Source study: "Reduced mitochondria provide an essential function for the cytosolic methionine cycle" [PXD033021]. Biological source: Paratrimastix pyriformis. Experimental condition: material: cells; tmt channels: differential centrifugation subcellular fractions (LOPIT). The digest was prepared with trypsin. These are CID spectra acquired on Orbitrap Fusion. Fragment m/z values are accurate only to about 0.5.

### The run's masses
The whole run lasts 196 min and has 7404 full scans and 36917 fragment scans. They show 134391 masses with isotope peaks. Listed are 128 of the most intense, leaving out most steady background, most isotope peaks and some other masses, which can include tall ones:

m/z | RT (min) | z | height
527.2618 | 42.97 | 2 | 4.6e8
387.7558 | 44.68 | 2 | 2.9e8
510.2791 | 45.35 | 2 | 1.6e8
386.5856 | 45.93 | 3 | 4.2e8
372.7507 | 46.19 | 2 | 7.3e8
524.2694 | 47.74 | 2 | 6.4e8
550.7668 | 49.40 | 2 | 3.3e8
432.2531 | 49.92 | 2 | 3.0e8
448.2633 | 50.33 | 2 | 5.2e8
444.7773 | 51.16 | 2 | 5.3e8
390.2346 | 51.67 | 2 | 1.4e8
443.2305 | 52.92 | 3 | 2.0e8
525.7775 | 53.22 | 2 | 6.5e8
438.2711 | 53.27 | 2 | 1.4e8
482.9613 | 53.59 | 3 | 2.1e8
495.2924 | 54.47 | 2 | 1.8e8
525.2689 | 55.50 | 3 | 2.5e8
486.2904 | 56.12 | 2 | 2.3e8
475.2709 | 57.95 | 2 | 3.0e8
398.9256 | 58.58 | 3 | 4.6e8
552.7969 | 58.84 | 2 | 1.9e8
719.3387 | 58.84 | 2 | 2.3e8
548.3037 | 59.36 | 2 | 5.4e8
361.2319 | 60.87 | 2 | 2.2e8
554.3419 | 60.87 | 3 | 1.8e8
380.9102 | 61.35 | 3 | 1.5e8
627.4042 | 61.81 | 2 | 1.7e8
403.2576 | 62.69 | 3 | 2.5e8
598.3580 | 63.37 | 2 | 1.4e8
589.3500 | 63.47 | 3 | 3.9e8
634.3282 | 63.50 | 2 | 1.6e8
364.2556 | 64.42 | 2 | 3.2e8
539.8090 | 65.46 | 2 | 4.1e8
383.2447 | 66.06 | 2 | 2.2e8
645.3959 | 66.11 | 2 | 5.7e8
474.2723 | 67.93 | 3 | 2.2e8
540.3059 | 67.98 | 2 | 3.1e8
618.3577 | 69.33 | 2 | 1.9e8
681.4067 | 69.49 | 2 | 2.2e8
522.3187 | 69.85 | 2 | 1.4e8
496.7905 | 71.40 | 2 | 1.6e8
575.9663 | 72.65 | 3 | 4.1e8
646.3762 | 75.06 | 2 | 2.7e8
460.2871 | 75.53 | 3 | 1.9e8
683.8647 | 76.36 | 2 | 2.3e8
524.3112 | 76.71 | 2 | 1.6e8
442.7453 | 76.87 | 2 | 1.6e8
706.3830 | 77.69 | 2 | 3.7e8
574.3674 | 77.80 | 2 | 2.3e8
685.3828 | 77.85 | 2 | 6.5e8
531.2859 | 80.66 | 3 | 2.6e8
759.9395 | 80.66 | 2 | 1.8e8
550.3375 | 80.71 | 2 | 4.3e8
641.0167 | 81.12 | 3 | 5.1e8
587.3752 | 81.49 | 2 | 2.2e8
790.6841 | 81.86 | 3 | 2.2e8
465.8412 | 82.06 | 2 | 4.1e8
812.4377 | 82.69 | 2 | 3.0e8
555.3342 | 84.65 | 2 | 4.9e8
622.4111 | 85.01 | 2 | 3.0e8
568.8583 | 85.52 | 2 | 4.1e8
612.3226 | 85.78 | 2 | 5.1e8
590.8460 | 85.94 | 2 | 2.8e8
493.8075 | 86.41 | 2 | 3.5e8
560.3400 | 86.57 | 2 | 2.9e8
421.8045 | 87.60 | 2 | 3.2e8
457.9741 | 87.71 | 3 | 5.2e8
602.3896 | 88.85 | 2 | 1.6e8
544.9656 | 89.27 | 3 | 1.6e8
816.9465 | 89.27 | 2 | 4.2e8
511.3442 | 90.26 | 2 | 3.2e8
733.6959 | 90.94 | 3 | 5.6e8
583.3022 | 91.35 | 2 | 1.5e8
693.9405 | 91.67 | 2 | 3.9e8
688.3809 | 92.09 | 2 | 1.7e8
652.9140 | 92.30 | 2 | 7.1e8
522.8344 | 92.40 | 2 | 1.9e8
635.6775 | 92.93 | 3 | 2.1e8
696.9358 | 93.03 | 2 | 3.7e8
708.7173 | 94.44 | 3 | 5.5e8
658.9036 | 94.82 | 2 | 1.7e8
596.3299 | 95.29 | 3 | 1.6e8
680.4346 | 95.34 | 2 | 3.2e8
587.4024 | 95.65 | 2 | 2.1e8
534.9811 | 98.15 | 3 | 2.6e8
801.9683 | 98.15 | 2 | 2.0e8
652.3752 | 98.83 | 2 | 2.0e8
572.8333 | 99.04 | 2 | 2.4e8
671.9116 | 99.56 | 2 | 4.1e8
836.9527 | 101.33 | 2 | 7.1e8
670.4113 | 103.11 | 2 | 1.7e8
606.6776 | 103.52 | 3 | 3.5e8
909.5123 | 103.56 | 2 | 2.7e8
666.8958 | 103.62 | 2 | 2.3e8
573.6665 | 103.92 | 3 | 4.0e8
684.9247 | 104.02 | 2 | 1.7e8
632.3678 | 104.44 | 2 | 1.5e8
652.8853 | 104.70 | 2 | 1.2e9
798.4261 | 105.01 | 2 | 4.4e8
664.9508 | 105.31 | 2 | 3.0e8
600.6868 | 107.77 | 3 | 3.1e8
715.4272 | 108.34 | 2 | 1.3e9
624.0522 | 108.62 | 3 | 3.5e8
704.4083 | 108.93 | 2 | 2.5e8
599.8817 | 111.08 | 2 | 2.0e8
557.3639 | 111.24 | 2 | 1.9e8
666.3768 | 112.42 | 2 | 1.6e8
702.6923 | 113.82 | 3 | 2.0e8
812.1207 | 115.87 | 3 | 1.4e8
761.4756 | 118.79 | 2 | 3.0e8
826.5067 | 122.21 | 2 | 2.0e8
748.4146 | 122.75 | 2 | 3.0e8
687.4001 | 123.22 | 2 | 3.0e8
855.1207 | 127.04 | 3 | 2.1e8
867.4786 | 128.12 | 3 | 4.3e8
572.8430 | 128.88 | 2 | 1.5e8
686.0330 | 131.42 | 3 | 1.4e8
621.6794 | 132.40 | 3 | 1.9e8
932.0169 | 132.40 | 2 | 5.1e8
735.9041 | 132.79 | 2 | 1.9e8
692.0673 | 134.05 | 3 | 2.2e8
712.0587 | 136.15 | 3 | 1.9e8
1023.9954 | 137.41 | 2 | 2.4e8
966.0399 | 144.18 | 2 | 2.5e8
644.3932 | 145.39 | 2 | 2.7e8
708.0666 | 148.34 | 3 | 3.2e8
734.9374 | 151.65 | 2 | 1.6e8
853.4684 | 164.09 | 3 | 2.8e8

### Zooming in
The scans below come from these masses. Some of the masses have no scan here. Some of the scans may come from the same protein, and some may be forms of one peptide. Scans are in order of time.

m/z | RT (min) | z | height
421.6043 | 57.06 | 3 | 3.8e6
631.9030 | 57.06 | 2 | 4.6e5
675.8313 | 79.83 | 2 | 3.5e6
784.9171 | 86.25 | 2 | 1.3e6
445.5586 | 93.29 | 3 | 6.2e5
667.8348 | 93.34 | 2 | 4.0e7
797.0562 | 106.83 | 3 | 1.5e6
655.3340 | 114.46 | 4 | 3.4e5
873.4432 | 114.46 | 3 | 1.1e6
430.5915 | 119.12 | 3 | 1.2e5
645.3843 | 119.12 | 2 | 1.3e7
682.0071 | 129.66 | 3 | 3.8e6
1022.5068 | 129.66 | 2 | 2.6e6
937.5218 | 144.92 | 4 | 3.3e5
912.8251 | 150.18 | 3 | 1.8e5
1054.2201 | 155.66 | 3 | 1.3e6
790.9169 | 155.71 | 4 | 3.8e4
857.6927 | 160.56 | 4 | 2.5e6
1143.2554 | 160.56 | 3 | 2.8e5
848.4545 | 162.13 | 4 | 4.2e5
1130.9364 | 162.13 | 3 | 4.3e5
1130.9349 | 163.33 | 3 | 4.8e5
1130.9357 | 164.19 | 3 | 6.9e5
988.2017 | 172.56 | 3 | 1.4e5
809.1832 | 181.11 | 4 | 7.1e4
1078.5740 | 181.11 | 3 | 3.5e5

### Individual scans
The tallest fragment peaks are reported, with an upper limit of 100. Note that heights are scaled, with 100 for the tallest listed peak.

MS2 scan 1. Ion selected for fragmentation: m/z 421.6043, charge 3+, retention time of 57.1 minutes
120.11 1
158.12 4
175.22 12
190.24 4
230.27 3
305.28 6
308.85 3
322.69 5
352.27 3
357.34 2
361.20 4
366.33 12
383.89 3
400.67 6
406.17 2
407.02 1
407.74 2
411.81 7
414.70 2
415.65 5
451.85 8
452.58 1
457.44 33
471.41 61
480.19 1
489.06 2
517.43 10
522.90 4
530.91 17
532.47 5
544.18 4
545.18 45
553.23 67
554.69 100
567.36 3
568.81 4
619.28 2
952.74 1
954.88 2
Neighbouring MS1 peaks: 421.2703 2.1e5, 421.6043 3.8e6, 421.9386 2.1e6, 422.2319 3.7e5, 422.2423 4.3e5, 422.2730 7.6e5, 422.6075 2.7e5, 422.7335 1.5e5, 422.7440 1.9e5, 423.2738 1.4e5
Peaks accounted for:
y1	175.22
y4	532.47
y5	619.28
b2++	322.69
b3++	366.33
b5++	471.41
b6++	545.18
y1-NH3	158.12
y2-NH3	305.28
prec-H2O+++	415.65
immonium F	120.11
Candidate: (+229.16)-GK(+229.16)SPIFR, 0.95

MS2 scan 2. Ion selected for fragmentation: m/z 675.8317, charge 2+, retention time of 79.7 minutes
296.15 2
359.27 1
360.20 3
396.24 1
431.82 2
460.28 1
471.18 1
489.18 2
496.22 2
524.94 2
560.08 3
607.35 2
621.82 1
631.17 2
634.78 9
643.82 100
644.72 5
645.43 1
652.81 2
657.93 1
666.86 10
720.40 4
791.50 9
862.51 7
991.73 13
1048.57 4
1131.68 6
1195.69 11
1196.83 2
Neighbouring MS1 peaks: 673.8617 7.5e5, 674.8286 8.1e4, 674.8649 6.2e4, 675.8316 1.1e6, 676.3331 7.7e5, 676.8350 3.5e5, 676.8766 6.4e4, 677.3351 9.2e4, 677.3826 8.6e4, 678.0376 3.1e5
Peaks accounted for:
y3	360.20
y4	489.18
y5	560.08
b1	359.27
b2	460.28
b3	607.35
b4	720.40
b5	791.50
b6	862.51
b7	991.73
b8	1048.57
b9	1195.69
y4-H2O	471.18
prec-H2O++	666.86
b9 isotope	1196.83
Candidate: (+229.16)-ETFLAAEGM(+15.99)H, 0.99

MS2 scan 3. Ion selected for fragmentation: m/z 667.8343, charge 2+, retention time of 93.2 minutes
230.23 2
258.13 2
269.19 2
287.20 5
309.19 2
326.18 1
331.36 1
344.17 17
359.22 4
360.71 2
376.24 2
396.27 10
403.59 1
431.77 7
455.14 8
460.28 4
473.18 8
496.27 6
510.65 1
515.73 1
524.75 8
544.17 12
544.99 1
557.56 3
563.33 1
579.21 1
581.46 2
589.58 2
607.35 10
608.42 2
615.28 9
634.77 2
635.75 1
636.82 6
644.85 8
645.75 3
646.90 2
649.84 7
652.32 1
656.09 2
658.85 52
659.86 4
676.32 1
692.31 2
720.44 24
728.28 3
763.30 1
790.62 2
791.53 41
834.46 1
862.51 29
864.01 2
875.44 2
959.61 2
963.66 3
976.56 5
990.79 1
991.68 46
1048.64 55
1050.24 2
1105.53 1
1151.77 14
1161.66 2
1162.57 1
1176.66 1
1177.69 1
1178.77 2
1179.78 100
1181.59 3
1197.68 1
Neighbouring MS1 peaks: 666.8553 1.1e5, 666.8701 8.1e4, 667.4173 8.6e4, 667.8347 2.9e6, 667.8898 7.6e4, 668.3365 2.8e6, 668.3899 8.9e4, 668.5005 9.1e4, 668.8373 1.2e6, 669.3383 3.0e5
Compared with scan 2, this peptide measures about 15.99 Da lighter. The peaks in common include scan 2's b1, b2, b3, b4, b5, b6, b7 and b8. Moved by the same mass: that scan's b9 to 1179.78, y3 to 344.17, y4 to 473.18, y5 to 544.17.
Peaks accounted for:
y2	287.20
y3	344.17
y4	473.18
y5	544.17
y6	615.28
y7	728.28
y9	976.56
b1	359.22
b2	460.28
b3	607.35
b4	720.44
b5	791.53
b6	862.51
b7	991.68
b8	1048.64
b9	1179.78
y2-H2O	269.19
y4-H2O	455.14
a7	963.66
prec-H2O++	658.85
y5 isotope	544.99
b3 isotope	608.42
Candidate: (+229.16)-ETFLAAEGMH, 0.99

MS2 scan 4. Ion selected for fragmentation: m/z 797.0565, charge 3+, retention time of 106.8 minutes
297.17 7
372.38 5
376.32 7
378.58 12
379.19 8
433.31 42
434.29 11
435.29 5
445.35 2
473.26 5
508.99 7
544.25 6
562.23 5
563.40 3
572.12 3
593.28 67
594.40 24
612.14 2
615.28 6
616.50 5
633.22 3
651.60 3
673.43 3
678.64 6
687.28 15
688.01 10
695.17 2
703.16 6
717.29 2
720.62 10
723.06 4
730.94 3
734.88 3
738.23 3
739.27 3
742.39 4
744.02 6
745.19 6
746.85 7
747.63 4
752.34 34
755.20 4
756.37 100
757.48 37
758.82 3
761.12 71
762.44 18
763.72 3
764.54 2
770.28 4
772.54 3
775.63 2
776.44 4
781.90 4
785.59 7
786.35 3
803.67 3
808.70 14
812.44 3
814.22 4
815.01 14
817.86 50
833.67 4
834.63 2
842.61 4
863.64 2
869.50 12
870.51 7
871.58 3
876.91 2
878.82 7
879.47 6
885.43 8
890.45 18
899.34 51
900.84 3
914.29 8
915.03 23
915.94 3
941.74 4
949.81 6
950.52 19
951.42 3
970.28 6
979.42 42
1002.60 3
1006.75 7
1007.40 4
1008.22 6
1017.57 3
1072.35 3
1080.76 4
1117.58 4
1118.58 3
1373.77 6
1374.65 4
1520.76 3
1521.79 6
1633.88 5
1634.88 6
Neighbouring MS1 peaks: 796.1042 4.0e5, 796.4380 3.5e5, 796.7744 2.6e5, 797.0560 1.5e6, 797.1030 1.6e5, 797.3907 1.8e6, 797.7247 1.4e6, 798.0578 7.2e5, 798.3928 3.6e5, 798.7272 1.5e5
Peaks accounted for:
y1	376.32
y2	433.31
y3	593.28
y4	756.37
y4++	378.58
y5	869.50
y14++	914.29
b5	562.23
b7	762.44
b13	1373.77
b13++	687.28
b14	1520.76
b14++	761.12
b15	1633.88
b15++	817.86
b16++	899.34
b17++	979.42
b4-H2O	473.26
b15-H2O++	808.70
y10++ or y17+++	720.62
b14-H2O++ or b14-NH3++	752.34
y2 isotope	434.29
y3 isotope	594.40
y4 isotope	757.48
y5 isotope	870.51
b13 isotope	1374.65
b15 isotope	1634.88
Candidate: ETFLAAEGMHTGQFIYC(+57.02)GK(+229.16), 0.99

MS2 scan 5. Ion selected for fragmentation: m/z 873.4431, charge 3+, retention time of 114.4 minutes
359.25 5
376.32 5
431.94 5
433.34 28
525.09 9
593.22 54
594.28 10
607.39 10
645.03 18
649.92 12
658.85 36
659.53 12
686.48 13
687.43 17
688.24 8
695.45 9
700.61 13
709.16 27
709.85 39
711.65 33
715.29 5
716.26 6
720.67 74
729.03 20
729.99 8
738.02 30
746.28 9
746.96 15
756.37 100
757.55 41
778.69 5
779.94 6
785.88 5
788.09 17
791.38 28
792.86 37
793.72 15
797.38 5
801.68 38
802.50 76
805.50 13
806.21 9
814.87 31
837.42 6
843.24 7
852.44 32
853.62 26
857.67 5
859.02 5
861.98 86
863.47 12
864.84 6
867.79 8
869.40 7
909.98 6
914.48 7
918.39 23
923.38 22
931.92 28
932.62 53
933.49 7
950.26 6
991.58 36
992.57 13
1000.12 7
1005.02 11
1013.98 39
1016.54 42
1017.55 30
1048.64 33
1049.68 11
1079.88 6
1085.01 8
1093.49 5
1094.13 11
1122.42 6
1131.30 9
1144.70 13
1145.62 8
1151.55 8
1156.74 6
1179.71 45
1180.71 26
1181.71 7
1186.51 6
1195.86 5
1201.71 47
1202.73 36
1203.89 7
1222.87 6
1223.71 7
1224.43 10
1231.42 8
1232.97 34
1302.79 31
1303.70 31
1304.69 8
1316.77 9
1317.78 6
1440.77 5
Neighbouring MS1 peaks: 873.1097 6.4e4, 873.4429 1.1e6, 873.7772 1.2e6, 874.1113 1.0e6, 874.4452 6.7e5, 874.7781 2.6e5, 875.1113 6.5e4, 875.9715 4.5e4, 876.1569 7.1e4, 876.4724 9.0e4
Against scan 4, the neutral mass is about 229.16 Da heavier. Recurring here: scan 4's y1, y2, y3, y4 and y14++. Moved by the same mass, divided by the ion's charge: scan 4's b5 to 791.38, b7 to 991.58, b16++ to 1013.98.
Peaks accounted for:
y1	376.32
y2	433.34
y3	593.22
y4	756.37
y6	1016.54
y7	1144.70
y8	1201.71
y9	1302.79
y11++	785.88
y12++	814.87
y14++	914.48
y15++	950.26
b1	359.25
b3	607.39
b5	791.38
b7	991.58
b8	1048.64
b9	1179.71
b10	1316.77
b10++	658.85
b12++	738.02
b15++	931.92
b16++	1013.98
y12-H2O++	805.50
b10-H2O++	649.92
b11-H2O++	700.61
b12-H2O++	729.03
y10++ or y17+++	720.67
prec-H2O+++	867.79
y3 isotope	594.28
y4 isotope	757.55
b7 isotope	992.57
y6 isotope	1017.55
b8 isotope	1049.68
y7 isotope	1145.62
b9 isotope	1180.71
y8 isotope	1202.73
y9 isotope	1303.70
b10 isotope	1317.78
Candidate: (+229.16)-ETFLAAEGMHTGQFIYC(+57.02)GK(+229.16), 0.99

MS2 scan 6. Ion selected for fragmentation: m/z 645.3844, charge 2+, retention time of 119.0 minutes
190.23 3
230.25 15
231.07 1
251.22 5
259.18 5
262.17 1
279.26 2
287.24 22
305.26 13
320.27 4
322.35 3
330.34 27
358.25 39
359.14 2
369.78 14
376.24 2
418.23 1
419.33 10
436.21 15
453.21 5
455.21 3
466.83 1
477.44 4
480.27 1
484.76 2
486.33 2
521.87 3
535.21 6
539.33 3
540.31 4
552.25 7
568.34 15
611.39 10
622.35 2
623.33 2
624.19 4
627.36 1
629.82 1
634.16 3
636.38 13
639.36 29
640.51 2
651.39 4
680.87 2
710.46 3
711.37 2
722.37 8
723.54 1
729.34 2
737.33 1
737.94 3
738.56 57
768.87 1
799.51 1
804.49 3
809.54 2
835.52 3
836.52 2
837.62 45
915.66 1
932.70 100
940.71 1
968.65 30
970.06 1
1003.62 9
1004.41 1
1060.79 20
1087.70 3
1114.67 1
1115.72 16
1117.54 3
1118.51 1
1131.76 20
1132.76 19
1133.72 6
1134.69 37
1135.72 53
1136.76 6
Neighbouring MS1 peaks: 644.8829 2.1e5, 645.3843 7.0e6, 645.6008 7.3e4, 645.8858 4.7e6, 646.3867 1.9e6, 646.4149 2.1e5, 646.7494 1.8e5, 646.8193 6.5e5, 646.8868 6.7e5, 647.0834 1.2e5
Peaks accounted for:
y2	322.35
y3	453.21
y4	552.25
y5	651.39
y6	722.37
y7	835.52
y8	932.70
y9	1003.62
b1	287.24
b2	358.25
b3	455.21
b4	568.34
b5	639.36
b6	738.56
b7	837.62
b8	968.65
b9	1115.72
y2-NH3	305.26
y3-NH3	436.21
y4-NH3	535.21
a1	259.18
a2	330.34
a4	540.31
a5	611.39
a6	710.46
a7	809.54
a9	1087.70
prec-H2O++	636.38
b2 isotope	359.14
b5 isotope	640.51
y6 isotope	723.54
Candidate: (+229.16)-GAPLAVVMFR, 0.99

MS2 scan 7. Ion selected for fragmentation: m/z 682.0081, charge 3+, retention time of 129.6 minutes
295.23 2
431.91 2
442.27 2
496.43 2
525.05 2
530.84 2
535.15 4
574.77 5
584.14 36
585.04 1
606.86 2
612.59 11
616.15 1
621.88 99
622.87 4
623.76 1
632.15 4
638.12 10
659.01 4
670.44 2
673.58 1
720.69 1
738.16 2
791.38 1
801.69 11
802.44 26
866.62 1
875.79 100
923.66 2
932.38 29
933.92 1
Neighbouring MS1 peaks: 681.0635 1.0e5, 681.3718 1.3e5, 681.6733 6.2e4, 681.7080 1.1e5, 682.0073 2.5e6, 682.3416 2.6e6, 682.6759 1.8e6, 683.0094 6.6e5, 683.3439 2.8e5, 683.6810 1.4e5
Against scan 5, this peptide measures about 574.30 Da lighter. Recurring here: scan 5's b10++, b12++ and b15++.
Peaks accounted for:
y2	295.23
b10++	659.01
b12++	738.16
b13++	801.69
b14++	875.79
b15++	932.38
Candidate: (+229.16)-ETFLAAEGMHTGQFIY, 0.99

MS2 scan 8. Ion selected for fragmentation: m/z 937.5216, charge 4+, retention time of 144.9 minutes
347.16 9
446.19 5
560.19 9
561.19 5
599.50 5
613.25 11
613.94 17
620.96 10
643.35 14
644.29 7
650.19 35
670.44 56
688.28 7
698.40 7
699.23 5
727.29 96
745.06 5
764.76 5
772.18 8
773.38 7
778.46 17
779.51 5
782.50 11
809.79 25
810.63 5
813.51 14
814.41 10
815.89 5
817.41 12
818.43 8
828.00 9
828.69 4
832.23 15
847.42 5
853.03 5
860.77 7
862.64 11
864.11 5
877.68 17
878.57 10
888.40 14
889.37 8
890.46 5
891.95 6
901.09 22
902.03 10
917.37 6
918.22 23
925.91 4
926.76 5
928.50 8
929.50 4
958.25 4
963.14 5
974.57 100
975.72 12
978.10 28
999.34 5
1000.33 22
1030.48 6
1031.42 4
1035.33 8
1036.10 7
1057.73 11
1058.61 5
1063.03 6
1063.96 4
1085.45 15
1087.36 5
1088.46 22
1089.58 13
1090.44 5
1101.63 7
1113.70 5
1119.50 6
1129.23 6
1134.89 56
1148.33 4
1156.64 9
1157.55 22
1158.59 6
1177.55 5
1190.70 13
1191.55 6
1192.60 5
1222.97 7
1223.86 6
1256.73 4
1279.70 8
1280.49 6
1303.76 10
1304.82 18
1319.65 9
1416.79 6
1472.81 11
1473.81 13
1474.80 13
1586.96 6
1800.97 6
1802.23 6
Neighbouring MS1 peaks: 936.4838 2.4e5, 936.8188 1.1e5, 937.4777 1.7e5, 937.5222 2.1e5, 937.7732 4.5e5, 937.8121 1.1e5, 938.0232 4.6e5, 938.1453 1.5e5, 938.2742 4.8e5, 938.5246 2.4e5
Peaks accounted for:
y3	347.16
y4	446.19
y5	560.19
y6	688.28
y7	817.41
y9	1030.48
y10	1190.70
y11	1303.76
y12	1416.79
y16	1800.97
y16++	901.09
y21++	1148.33
b8++	620.96
b9++	670.44
b10++	727.29
b12++	832.23
b13++	860.77
b15++	974.57
b17++	1087.36
b21++	1279.70
y7 isotope	818.43
y9 isotope	1031.42
y10 isotope	1191.55
Candidate: (+229.16)-K(+229.16)AQLAVGNVLPIGNLPEGTIIC(+57.02)NVEQNVGDR, 0.99

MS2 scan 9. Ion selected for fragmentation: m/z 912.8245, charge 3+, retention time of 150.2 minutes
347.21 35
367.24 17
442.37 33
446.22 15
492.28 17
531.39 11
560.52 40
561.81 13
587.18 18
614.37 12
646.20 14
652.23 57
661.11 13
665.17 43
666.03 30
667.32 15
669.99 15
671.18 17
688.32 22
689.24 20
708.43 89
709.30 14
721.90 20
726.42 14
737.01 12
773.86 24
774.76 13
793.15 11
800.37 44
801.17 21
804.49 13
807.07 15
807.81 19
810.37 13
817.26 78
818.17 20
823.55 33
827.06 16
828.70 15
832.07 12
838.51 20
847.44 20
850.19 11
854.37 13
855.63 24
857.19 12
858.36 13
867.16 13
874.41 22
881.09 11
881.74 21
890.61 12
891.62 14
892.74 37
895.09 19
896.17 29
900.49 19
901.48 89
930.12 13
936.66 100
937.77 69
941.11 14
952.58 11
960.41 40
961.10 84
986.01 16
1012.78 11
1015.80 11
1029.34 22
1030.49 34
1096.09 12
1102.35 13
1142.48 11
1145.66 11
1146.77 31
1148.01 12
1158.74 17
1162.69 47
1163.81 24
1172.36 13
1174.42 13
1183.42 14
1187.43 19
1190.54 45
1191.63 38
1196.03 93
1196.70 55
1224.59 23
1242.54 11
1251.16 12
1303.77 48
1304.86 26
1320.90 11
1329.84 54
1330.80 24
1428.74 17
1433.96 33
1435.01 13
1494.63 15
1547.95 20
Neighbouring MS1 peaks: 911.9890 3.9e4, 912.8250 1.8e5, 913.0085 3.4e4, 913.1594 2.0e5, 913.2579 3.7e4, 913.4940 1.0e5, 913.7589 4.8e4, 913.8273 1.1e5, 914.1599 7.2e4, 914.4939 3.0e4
Against scan 8, the neutral mass is about 1010.61 Da lighter. Recurring here: scan 8's y3, y4, y6, y7, y9, y10 and y11.
Peaks accounted for:
y3	347.21
y4	446.22
y6	688.32
y7	817.26
y9	1030.49
y10	1190.54
y11	1303.77
b2	442.37
b6	823.55
b7	936.66
b9	1162.69
b11	1320.90
b11++	661.11
b12	1433.96
b16++	960.41
b20++	1196.03
y7-NH3	800.37
y11++ or b11-H2O++	652.23
y7-NH3 isotope	801.17
y7 isotope	818.17
b7 isotope	937.77
b9 isotope	1163.81
y10 isotope	1191.63
y11 isotope	1304.86
b12 isotope	1435.01
Candidate: (+229.16)-VLPIGNLPEGTIIC(+57.02)NVEQNVGDR, 0.99

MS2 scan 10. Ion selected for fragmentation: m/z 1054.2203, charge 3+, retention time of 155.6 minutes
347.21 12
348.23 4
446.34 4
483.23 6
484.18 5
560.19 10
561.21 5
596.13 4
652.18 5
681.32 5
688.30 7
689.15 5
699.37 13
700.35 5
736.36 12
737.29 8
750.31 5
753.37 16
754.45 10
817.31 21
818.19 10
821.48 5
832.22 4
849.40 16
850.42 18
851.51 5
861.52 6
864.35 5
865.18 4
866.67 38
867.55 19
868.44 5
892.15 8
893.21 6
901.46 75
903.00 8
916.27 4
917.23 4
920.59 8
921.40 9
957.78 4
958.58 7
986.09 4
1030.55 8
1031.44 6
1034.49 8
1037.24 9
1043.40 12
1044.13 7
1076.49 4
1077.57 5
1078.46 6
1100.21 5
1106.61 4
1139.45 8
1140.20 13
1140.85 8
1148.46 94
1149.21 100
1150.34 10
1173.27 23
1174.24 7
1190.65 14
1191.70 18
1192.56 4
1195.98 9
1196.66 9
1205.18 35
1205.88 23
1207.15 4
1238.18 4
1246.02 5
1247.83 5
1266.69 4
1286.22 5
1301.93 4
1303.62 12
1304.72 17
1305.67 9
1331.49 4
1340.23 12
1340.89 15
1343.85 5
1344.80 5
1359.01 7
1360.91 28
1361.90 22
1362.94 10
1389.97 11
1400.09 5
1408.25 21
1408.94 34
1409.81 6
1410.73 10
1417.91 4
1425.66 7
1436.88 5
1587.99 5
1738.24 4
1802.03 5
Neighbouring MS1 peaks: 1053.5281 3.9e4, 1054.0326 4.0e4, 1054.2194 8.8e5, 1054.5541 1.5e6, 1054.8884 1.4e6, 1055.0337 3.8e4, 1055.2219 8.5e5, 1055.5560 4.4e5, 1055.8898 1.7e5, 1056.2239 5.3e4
Against scan 9, the neutral mass is about 424.19 Da heavier. Recurring here: that scan's y3, y4, y6, y7, y9, y10 and y11. Shifted by that mass: scan 9's b2 to 866.67 (b9 here), b6 to 1247.83 (b13 here), b7 to 1360.91 (b14 here).
Peaks accounted for:
y3	347.21
y4	446.34
y5	560.19
y6	688.30
y7	817.31
y9	1030.55
y10	1190.65
y11	1303.62
y17++	957.78
y19++	1043.40
y21++	1148.46
b5	483.23
b8	753.37
b9	866.67
b13	1247.83
b14	1360.91
b20++	986.09
b8-NH3	736.36
b14-NH3	1343.85
b8 isotope	754.45
y7 isotope	818.19
b9 isotope	867.55
y9 isotope	1031.44
b14 isotope	1361.90
Candidate: AQLAVGNVLPIGNLPEGTIIC(+57.02)NVEQNVGDR, 0.99

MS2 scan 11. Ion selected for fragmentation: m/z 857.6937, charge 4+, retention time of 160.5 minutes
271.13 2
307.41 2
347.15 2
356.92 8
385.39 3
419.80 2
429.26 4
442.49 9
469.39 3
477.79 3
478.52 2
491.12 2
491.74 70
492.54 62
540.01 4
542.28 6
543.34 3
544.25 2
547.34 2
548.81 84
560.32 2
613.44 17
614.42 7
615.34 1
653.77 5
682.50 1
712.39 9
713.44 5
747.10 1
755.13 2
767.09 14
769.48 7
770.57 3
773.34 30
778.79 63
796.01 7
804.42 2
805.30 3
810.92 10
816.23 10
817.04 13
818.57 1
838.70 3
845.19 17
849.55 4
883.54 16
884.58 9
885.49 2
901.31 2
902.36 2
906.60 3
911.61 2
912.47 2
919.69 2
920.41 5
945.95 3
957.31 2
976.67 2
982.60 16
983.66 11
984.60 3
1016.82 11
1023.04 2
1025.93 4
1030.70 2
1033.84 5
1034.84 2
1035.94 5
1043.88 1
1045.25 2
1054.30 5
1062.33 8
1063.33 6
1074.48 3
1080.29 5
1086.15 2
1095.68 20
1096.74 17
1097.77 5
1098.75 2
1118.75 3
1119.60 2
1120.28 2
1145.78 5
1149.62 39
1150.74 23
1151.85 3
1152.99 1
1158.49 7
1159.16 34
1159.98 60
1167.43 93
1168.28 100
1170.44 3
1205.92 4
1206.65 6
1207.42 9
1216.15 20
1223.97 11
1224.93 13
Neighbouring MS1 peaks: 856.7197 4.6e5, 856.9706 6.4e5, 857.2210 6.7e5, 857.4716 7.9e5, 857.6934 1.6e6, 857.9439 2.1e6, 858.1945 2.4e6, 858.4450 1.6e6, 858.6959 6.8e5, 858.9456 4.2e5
Peaks accounted for:
y13++	778.79
y17++	976.67
y19++	1062.33
y20++	1118.75
y21++	1167.43
y22++	1223.97
b4	613.44
b5	712.39
b5++	356.92
b6	769.48
b7	883.54
b8	982.60
b9	1095.68
b4 isotope	614.42
b5 isotope	713.44
b6 isotope	770.57
b7 isotope	884.58
b8 isotope	983.66
b9 isotope	1096.74
Candidate: (+229.16)-AQLAVGNVLPIGNLPEGTIIC(+57.02)NVEQNVGDR, carrying a calcium ion in place of two protons (+37.947 Da) at an undetermined site, 0.90

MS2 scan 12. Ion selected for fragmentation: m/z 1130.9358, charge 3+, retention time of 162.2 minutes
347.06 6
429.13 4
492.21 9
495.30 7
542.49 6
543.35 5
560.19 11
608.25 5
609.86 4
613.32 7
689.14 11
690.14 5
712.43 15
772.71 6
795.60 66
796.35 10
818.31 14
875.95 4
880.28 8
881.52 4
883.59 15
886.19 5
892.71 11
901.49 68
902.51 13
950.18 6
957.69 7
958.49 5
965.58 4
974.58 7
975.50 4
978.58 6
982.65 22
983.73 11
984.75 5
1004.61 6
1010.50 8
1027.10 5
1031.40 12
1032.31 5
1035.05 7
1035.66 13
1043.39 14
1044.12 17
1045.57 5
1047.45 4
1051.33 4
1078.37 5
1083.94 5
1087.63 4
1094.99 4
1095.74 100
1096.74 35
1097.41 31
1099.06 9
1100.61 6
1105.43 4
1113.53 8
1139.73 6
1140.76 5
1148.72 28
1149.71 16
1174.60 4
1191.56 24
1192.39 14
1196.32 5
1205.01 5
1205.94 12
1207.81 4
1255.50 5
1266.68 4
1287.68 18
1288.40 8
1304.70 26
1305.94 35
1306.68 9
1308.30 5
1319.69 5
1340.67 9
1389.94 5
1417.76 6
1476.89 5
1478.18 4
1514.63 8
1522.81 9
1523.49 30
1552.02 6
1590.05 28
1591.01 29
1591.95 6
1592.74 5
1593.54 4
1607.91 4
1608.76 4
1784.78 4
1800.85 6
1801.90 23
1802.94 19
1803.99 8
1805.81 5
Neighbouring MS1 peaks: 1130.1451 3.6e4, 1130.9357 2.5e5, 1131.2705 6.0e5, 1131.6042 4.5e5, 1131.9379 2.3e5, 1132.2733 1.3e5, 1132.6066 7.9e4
Against scan 10, this peptide measures about 230.15 Da heavier. The peaks in common include scan 10's y5, y19++ and y21++.
Peaks accounted for:
y5	560.19
y7	818.31
y9	1031.40
y10	1191.56
y11	1304.70
y12	1417.76
y16	1801.90
y16++	901.49
y19++	1043.39
y21++	1148.72
y25++	1340.67
y26++	1389.94
b3	542.49
b5	712.43
b7	883.59
b8	982.65
b9	1095.74
b11	1305.94
b13	1476.89
b14	1590.05
b14++	795.60
b27++	1522.81
y16-H2O++	892.71
b8-NH3	965.58
b18-H2O++	978.58
y11-NH3 or b23++	1287.68
b8 isotope	983.73
y9 isotope	1032.31
b9 isotope	1096.74
y10 isotope	1192.39
b14 isotope	1591.01
y16 isotope	1802.94
Candidate: (+229.16)-AQLAVGNVLPIGNLPEGTIIC(+57.02)NVEQ(+0.98)NVGDR, 0.85; or (+229.16)-AQLAVGNVLPIGNLPEGTIIC(+57.02)NVEQN(+0.98)VGDR, 0.15
The peaks do not settle the modification site.

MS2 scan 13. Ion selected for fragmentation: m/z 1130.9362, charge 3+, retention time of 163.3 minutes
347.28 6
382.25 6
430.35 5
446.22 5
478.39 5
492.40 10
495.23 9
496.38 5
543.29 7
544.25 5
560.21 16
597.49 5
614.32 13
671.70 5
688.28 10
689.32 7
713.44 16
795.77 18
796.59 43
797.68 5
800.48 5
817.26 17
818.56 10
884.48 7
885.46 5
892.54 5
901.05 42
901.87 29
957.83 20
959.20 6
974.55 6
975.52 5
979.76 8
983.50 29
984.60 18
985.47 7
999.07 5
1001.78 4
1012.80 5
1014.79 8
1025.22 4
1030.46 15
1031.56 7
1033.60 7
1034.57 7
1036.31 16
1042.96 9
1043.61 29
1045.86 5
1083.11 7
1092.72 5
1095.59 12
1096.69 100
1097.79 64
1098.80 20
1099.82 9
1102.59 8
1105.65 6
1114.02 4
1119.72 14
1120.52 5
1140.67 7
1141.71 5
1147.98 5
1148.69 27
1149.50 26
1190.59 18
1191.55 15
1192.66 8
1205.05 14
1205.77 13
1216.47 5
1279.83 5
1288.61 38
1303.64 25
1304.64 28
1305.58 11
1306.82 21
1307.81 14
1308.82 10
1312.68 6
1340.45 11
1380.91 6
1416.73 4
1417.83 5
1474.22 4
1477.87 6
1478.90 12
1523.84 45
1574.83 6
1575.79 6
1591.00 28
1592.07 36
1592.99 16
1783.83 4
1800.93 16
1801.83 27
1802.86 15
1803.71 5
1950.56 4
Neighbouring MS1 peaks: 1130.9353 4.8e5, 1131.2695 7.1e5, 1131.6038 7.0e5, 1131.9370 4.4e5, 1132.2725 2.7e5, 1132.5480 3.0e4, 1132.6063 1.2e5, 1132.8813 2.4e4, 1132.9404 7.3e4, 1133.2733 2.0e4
Same precursor as scan 12. A modification may sit on another residue here, which would move the fragments between the two sites. Recurring here: scan 12's y5, y16++ and y19++.
Peaks accounted for:
y3	347.28
y4	446.22
y5	560.21
y6	688.28
y7	817.26
y9	1030.46
y10	1190.59
y11	1303.64
y12	1416.73
y14	1574.83
y16	1800.93
y16++	901.05
y17++	957.83
y18++	1014.79
y19++	1042.96
y22++	1205.05
b2	430.35
b4	614.32
b5	713.44
b7	884.48
b8	983.50
b8++	492.40
b9	1096.69
b11	1306.82
b13	1477.87
b14	1591.00
y7-NH3	800.48
y16-NH3	1783.83
b7 isotope	885.46
b8 isotope	984.60
y9 isotope	1031.56
b9 isotope	1097.79
y10 isotope	1191.55
b11 isotope	1307.81
y14 isotope	1575.79
Candidate: (+229.16)-AQ(+0.98)LAVGNVLPIGNLPEGTIIC(+57.02)NVEQNVGDR, 0.95

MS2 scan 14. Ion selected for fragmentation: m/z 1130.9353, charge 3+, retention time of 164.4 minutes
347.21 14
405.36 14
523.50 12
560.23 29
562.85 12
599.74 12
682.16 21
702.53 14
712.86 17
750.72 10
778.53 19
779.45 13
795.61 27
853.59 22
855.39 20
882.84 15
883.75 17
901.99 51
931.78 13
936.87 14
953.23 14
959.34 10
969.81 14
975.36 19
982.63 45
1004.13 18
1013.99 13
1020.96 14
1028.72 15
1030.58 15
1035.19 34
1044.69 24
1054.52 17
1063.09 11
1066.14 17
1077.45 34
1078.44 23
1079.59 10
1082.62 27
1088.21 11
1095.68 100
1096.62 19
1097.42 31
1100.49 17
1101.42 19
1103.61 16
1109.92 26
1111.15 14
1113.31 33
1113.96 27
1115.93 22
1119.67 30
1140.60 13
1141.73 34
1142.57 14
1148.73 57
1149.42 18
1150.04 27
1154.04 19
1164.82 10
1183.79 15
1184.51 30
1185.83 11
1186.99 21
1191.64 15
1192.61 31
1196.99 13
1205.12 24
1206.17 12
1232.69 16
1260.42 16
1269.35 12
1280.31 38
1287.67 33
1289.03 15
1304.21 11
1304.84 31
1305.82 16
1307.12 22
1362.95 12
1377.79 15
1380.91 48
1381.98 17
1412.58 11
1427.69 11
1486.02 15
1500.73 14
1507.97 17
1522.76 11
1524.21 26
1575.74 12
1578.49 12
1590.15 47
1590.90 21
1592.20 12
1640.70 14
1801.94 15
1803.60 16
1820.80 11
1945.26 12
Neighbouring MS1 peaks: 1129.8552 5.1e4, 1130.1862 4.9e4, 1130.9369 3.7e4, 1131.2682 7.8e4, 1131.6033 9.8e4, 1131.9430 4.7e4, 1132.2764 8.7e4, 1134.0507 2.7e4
Same precursor as scan 12, but 2 min later. A modification may sit on another residue here, which would move the fragments between the two sites. Recurring here: that scan's b9, b14, b27++, y5, y10, y11, y16 and y21++.
Peaks accounted for:
y3	347.21
y5	560.23
y10	1191.64
y11	1304.84
y14	1575.74
y16	1801.94
y21++	1148.73
y22++	1205.12
b8	982.63
b9	1095.68
b10	1192.61
b12	1362.95
b14	1590.15
b23++	1287.67
b27++	1522.76
y13-H2O	1500.73
y26-H2O++	1380.91
y20++ or b20++	1100.49
b9 isotope	1096.62
Candidate: (+229.16)-AQLAVGNVLPIGNLPEGTIIC(+57.02)N(+0.98)VEQNVGDR, 0.50; or (+229.16)-AQLAVGNVLPIGNLPEGTIIC(+57.02)NVEQ(+0.98)NVGDR, 0.25; or none of these, 0.25
The peaks do not settle the modification site.

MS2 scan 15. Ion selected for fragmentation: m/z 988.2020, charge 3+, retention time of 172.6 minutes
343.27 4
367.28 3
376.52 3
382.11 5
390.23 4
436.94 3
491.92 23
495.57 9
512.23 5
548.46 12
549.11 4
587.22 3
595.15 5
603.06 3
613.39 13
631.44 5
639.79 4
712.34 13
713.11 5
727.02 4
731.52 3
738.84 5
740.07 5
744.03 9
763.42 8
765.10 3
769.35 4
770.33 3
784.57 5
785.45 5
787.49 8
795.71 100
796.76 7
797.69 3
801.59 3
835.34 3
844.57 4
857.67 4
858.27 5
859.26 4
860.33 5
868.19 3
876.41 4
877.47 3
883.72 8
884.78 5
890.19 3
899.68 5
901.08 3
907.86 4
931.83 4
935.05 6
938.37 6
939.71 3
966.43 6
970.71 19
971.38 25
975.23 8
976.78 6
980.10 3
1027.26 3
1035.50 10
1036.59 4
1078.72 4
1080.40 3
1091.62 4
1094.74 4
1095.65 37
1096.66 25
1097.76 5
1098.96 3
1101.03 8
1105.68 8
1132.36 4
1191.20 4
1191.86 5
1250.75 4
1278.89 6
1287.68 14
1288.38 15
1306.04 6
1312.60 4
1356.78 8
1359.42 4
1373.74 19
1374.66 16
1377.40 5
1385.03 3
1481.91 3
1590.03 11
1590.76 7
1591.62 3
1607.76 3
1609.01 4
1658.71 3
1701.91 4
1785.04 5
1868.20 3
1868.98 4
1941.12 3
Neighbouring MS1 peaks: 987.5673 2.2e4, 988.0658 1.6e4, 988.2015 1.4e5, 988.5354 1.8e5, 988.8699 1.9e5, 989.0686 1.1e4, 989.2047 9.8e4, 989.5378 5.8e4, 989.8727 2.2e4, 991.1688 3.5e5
Relative to scan 12, the neutral mass is about 428.20 Da lighter. The peaks in common include that scan's b5, b7, b9, b11, b14 and b14++. Shifted by that mass: that scan's y7 to 390.23 (y3 here), y10 to 763.42 (y6 here), y11 to 876.41 (y7 here), y16 to 1373.74 (y12 here).
Peaks accounted for:
y3	390.23
y6	763.42
y7	876.41
y12	1373.74
b4	613.39
b5	712.34
b7	883.72
b8++	491.92
b9	1095.65
b9++	548.46
b11	1306.04
b14	1590.03
b14++	795.71
b20++	1101.03
y8-H2O	971.38
y12-NH3	1356.78
b9-NH3	1078.72
b19-H2O++	1035.50
b23++ or b11-H2O	1287.68
b7 isotope	884.78
b9 isotope	1096.66
y12 isotope	1374.66
Candidate: (+229.16)-AQLAVGNVLPIGNLPEGTIIC(+57.02)NVEQN, 0.90

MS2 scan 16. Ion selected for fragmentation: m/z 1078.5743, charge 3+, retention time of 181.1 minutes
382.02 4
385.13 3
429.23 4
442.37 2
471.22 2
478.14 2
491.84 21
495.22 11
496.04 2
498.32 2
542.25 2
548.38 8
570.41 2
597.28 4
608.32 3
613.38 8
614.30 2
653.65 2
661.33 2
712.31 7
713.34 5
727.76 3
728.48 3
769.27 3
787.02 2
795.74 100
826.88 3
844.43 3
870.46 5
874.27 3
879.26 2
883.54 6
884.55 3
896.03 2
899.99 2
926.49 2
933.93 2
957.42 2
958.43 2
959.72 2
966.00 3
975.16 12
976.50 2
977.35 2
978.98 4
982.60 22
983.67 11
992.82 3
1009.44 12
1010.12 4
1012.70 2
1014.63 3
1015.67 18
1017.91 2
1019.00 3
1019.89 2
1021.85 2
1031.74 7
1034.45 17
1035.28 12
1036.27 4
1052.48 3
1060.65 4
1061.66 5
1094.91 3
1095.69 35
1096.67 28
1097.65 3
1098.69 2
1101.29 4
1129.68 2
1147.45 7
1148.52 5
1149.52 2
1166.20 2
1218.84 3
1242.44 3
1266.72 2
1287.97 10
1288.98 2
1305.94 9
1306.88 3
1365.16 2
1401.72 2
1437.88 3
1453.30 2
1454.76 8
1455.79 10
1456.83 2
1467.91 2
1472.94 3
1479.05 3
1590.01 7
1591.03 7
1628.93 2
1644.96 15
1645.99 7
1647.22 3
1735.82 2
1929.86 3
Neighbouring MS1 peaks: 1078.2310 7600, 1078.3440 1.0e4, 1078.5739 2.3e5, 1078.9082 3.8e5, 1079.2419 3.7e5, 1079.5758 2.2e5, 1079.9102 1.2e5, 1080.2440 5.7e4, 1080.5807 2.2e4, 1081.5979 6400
Relative to scan 15, the neutral mass is about 271.12 Da heavier. Recurring here: scan 15's b4, b7, b8++, b9, b9++, b11, b14 and b14++. Moved by the same mass: scan 15's y3 to 661.33 (y6 here), y6 to 1034.45 (y9 here), y7 to 1147.45 (y10 here), y12 to 1644.96 (y15 here).
Peaks accounted for:
y6	661.33
y8	874.27
y9	1034.45
y10	1147.45
y15	1644.96
b2	429.23
b4	613.38
b7	883.54
b8	982.60
b8++	491.84
b9	1095.69
b9++	548.38
b11	1305.94
b14	1590.01
b14++	795.74
b26++	1472.94
b4 isotope	614.30
b7 isotope	884.55
b8 isotope	983.67
y9 isotope	1035.28
b9 isotope	1096.67
y10 isotope	1148.52
b11 isotope	1306.88
b14 isotope	1591.03
y15 isotope	1645.99
Candidate: (+229.16)-AQLAVGNVLPIGNLPEGTIIC(+57.02)NVEQNVGD, 0.99

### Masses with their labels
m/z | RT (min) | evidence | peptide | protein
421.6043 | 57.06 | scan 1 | (+229.16)-GK(+229.16)SPIFR | 60S ribosomal protein L8-3 (A0ABQ8UP62)
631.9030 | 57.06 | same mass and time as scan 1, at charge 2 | (+229.16)-GK(+229.16)SPIFR | 60S ribosomal protein L8-3 (A0ABQ8UP62)
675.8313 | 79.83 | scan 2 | (+229.16)-ETFLAAEGM(+15.99)H | 60S ribosomal protein L8-3 (A0ABQ8UP62)
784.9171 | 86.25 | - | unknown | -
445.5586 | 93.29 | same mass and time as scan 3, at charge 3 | (+229.16)-ETFLAAEGMH | 60S ribosomal protein L8-3 (A0ABQ8UP62)
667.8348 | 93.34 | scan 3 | (+229.16)-ETFLAAEGMH | 60S ribosomal protein L8-3 (A0ABQ8UP62)
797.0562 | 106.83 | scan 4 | ETFLAAEGMHTGQFIYC(+57.02)GK(+229.16) | 60S ribosomal protein L8-3 (A0ABQ8UP62)
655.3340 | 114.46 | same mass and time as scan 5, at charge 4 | (+229.16)-ETFLAAEGMHTGQFIYC(+57.02)GK(+229.16) | 60S ribosomal protein L8-3 (A0ABQ8UP62)
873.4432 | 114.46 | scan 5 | (+229.16)-ETFLAAEGMHTGQFIYC(+57.02)GK(+229.16) | 60S ribosomal protein L8-3 (A0ABQ8UP62)
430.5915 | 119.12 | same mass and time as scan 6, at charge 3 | (+229.16)-GAPLAVVMFR | 60S ribosomal protein L8-3 (A0ABQ8UP62)
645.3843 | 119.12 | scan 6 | (+229.16)-GAPLAVVMFR | 60S ribosomal protein L8-3 (A0ABQ8UP62)
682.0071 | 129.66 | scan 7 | (+229.16)-ETFLAAEGMHTGQFIY | 60S ribosomal protein L8-3 (A0ABQ8UP62)
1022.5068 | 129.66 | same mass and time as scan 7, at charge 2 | (+229.16)-ETFLAAEGMHTGQFIY | 60S ribosomal protein L8-3 (A0ABQ8UP62)
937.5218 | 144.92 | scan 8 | (+229.16)-K(+229.16)AQLAVGNVLPIGNLPEGTIIC(+57.02)NVEQNVGDR | 60S ribosomal protein L8-3 (A0ABQ8UP62)
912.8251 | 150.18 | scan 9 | (+229.16)-VLPIGNLPEGTIIC(+57.02)NVEQNVGDR | 60S ribosomal protein L8-3 (A0ABQ8UP62)
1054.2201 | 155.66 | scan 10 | AQLAVGNVLPIGNLPEGTIIC(+57.02)NVEQNVGDR | 60S ribosomal protein L8-3 (A0ABQ8UP62)
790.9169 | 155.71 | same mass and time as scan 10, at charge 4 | AQLAVGNVLPIGNLPEGTIIC(+57.02)NVEQNVGDR | 60S ribosomal protein L8-3 (A0ABQ8UP62)
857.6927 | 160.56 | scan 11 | (+229.16)-AQLAVGNVLPIGNLPEGTIIC(+57.02)NVEQNVGDR with a calcium ion in place of two protons (+37.947 Da); the site is not settled | 60S ribosomal protein L8-3 (A0ABQ8UP62)
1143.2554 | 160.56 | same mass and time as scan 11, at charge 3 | (+229.16)-AQLAVGNVLPIGNLPEGTIIC(+57.02)NVEQNVGDR, carrying a calcium ion in place of two protons (+37.947 Da) at an undetermined site | 60S ribosomal protein L8-3 (A0ABQ8UP62)
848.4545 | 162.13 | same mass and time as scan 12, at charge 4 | (+229.16)-AQLAVGNVLPIGNLPEGTIIC(+57.02)NVEQ(+0.98)NVGDR (site uncertain) | 60S ribosomal protein L8-3 (A0ABQ8UP62)
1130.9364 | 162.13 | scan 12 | (+229.16)-AQLAVGNVLPIGNLPEGTIIC(+57.02)NVEQ(+0.98)NVGDR (site uncertain) | 60S ribosomal protein L8-3 (A0ABQ8UP62)
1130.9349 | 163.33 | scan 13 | (+229.16)-AQ(+0.98)LAVGNVLPIGNLPEGTIIC(+57.02)NVEQNVGDR | 60S ribosomal protein L8-3 (A0ABQ8UP62)
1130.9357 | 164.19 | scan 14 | (+229.16)-AQLAVGNVLPIGNLPEGTIIC(+57.02)N(+0.98)VEQNVGDR (uncertain) | 60S ribosomal protein L8-3 (A0ABQ8UP62), if the peptide is right
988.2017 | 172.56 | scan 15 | (+229.16)-AQLAVGNVLPIGNLPEGTIIC(+57.02)NVEQN | 60S ribosomal protein L8-3 (A0ABQ8UP62)
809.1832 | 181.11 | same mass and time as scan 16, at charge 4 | (+229.16)-AQLAVGNVLPIGNLPEGTIIC(+57.02)NVEQNVGD | 60S ribosomal protein L8-3 (A0ABQ8UP62)
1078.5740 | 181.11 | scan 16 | (+229.16)-AQLAVGNVLPIGNLPEGTIIC(+57.02)NVEQNVGD | 60S ribosomal protein L8-3 (A0ABQ8UP62)

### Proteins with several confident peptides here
- Scans 1, 2, 3, 4, 5, 6, 7, 8, 9, 10, 11, 12, 13, 15 and 16: 10 peptides of 60S ribosomal protein L8-3 (PAPYR_2809, A0ABQ8UP62). These scans cover residues 504-510, 548-557 and 567-616 of its 748 residues. Scan 14 may belong here too.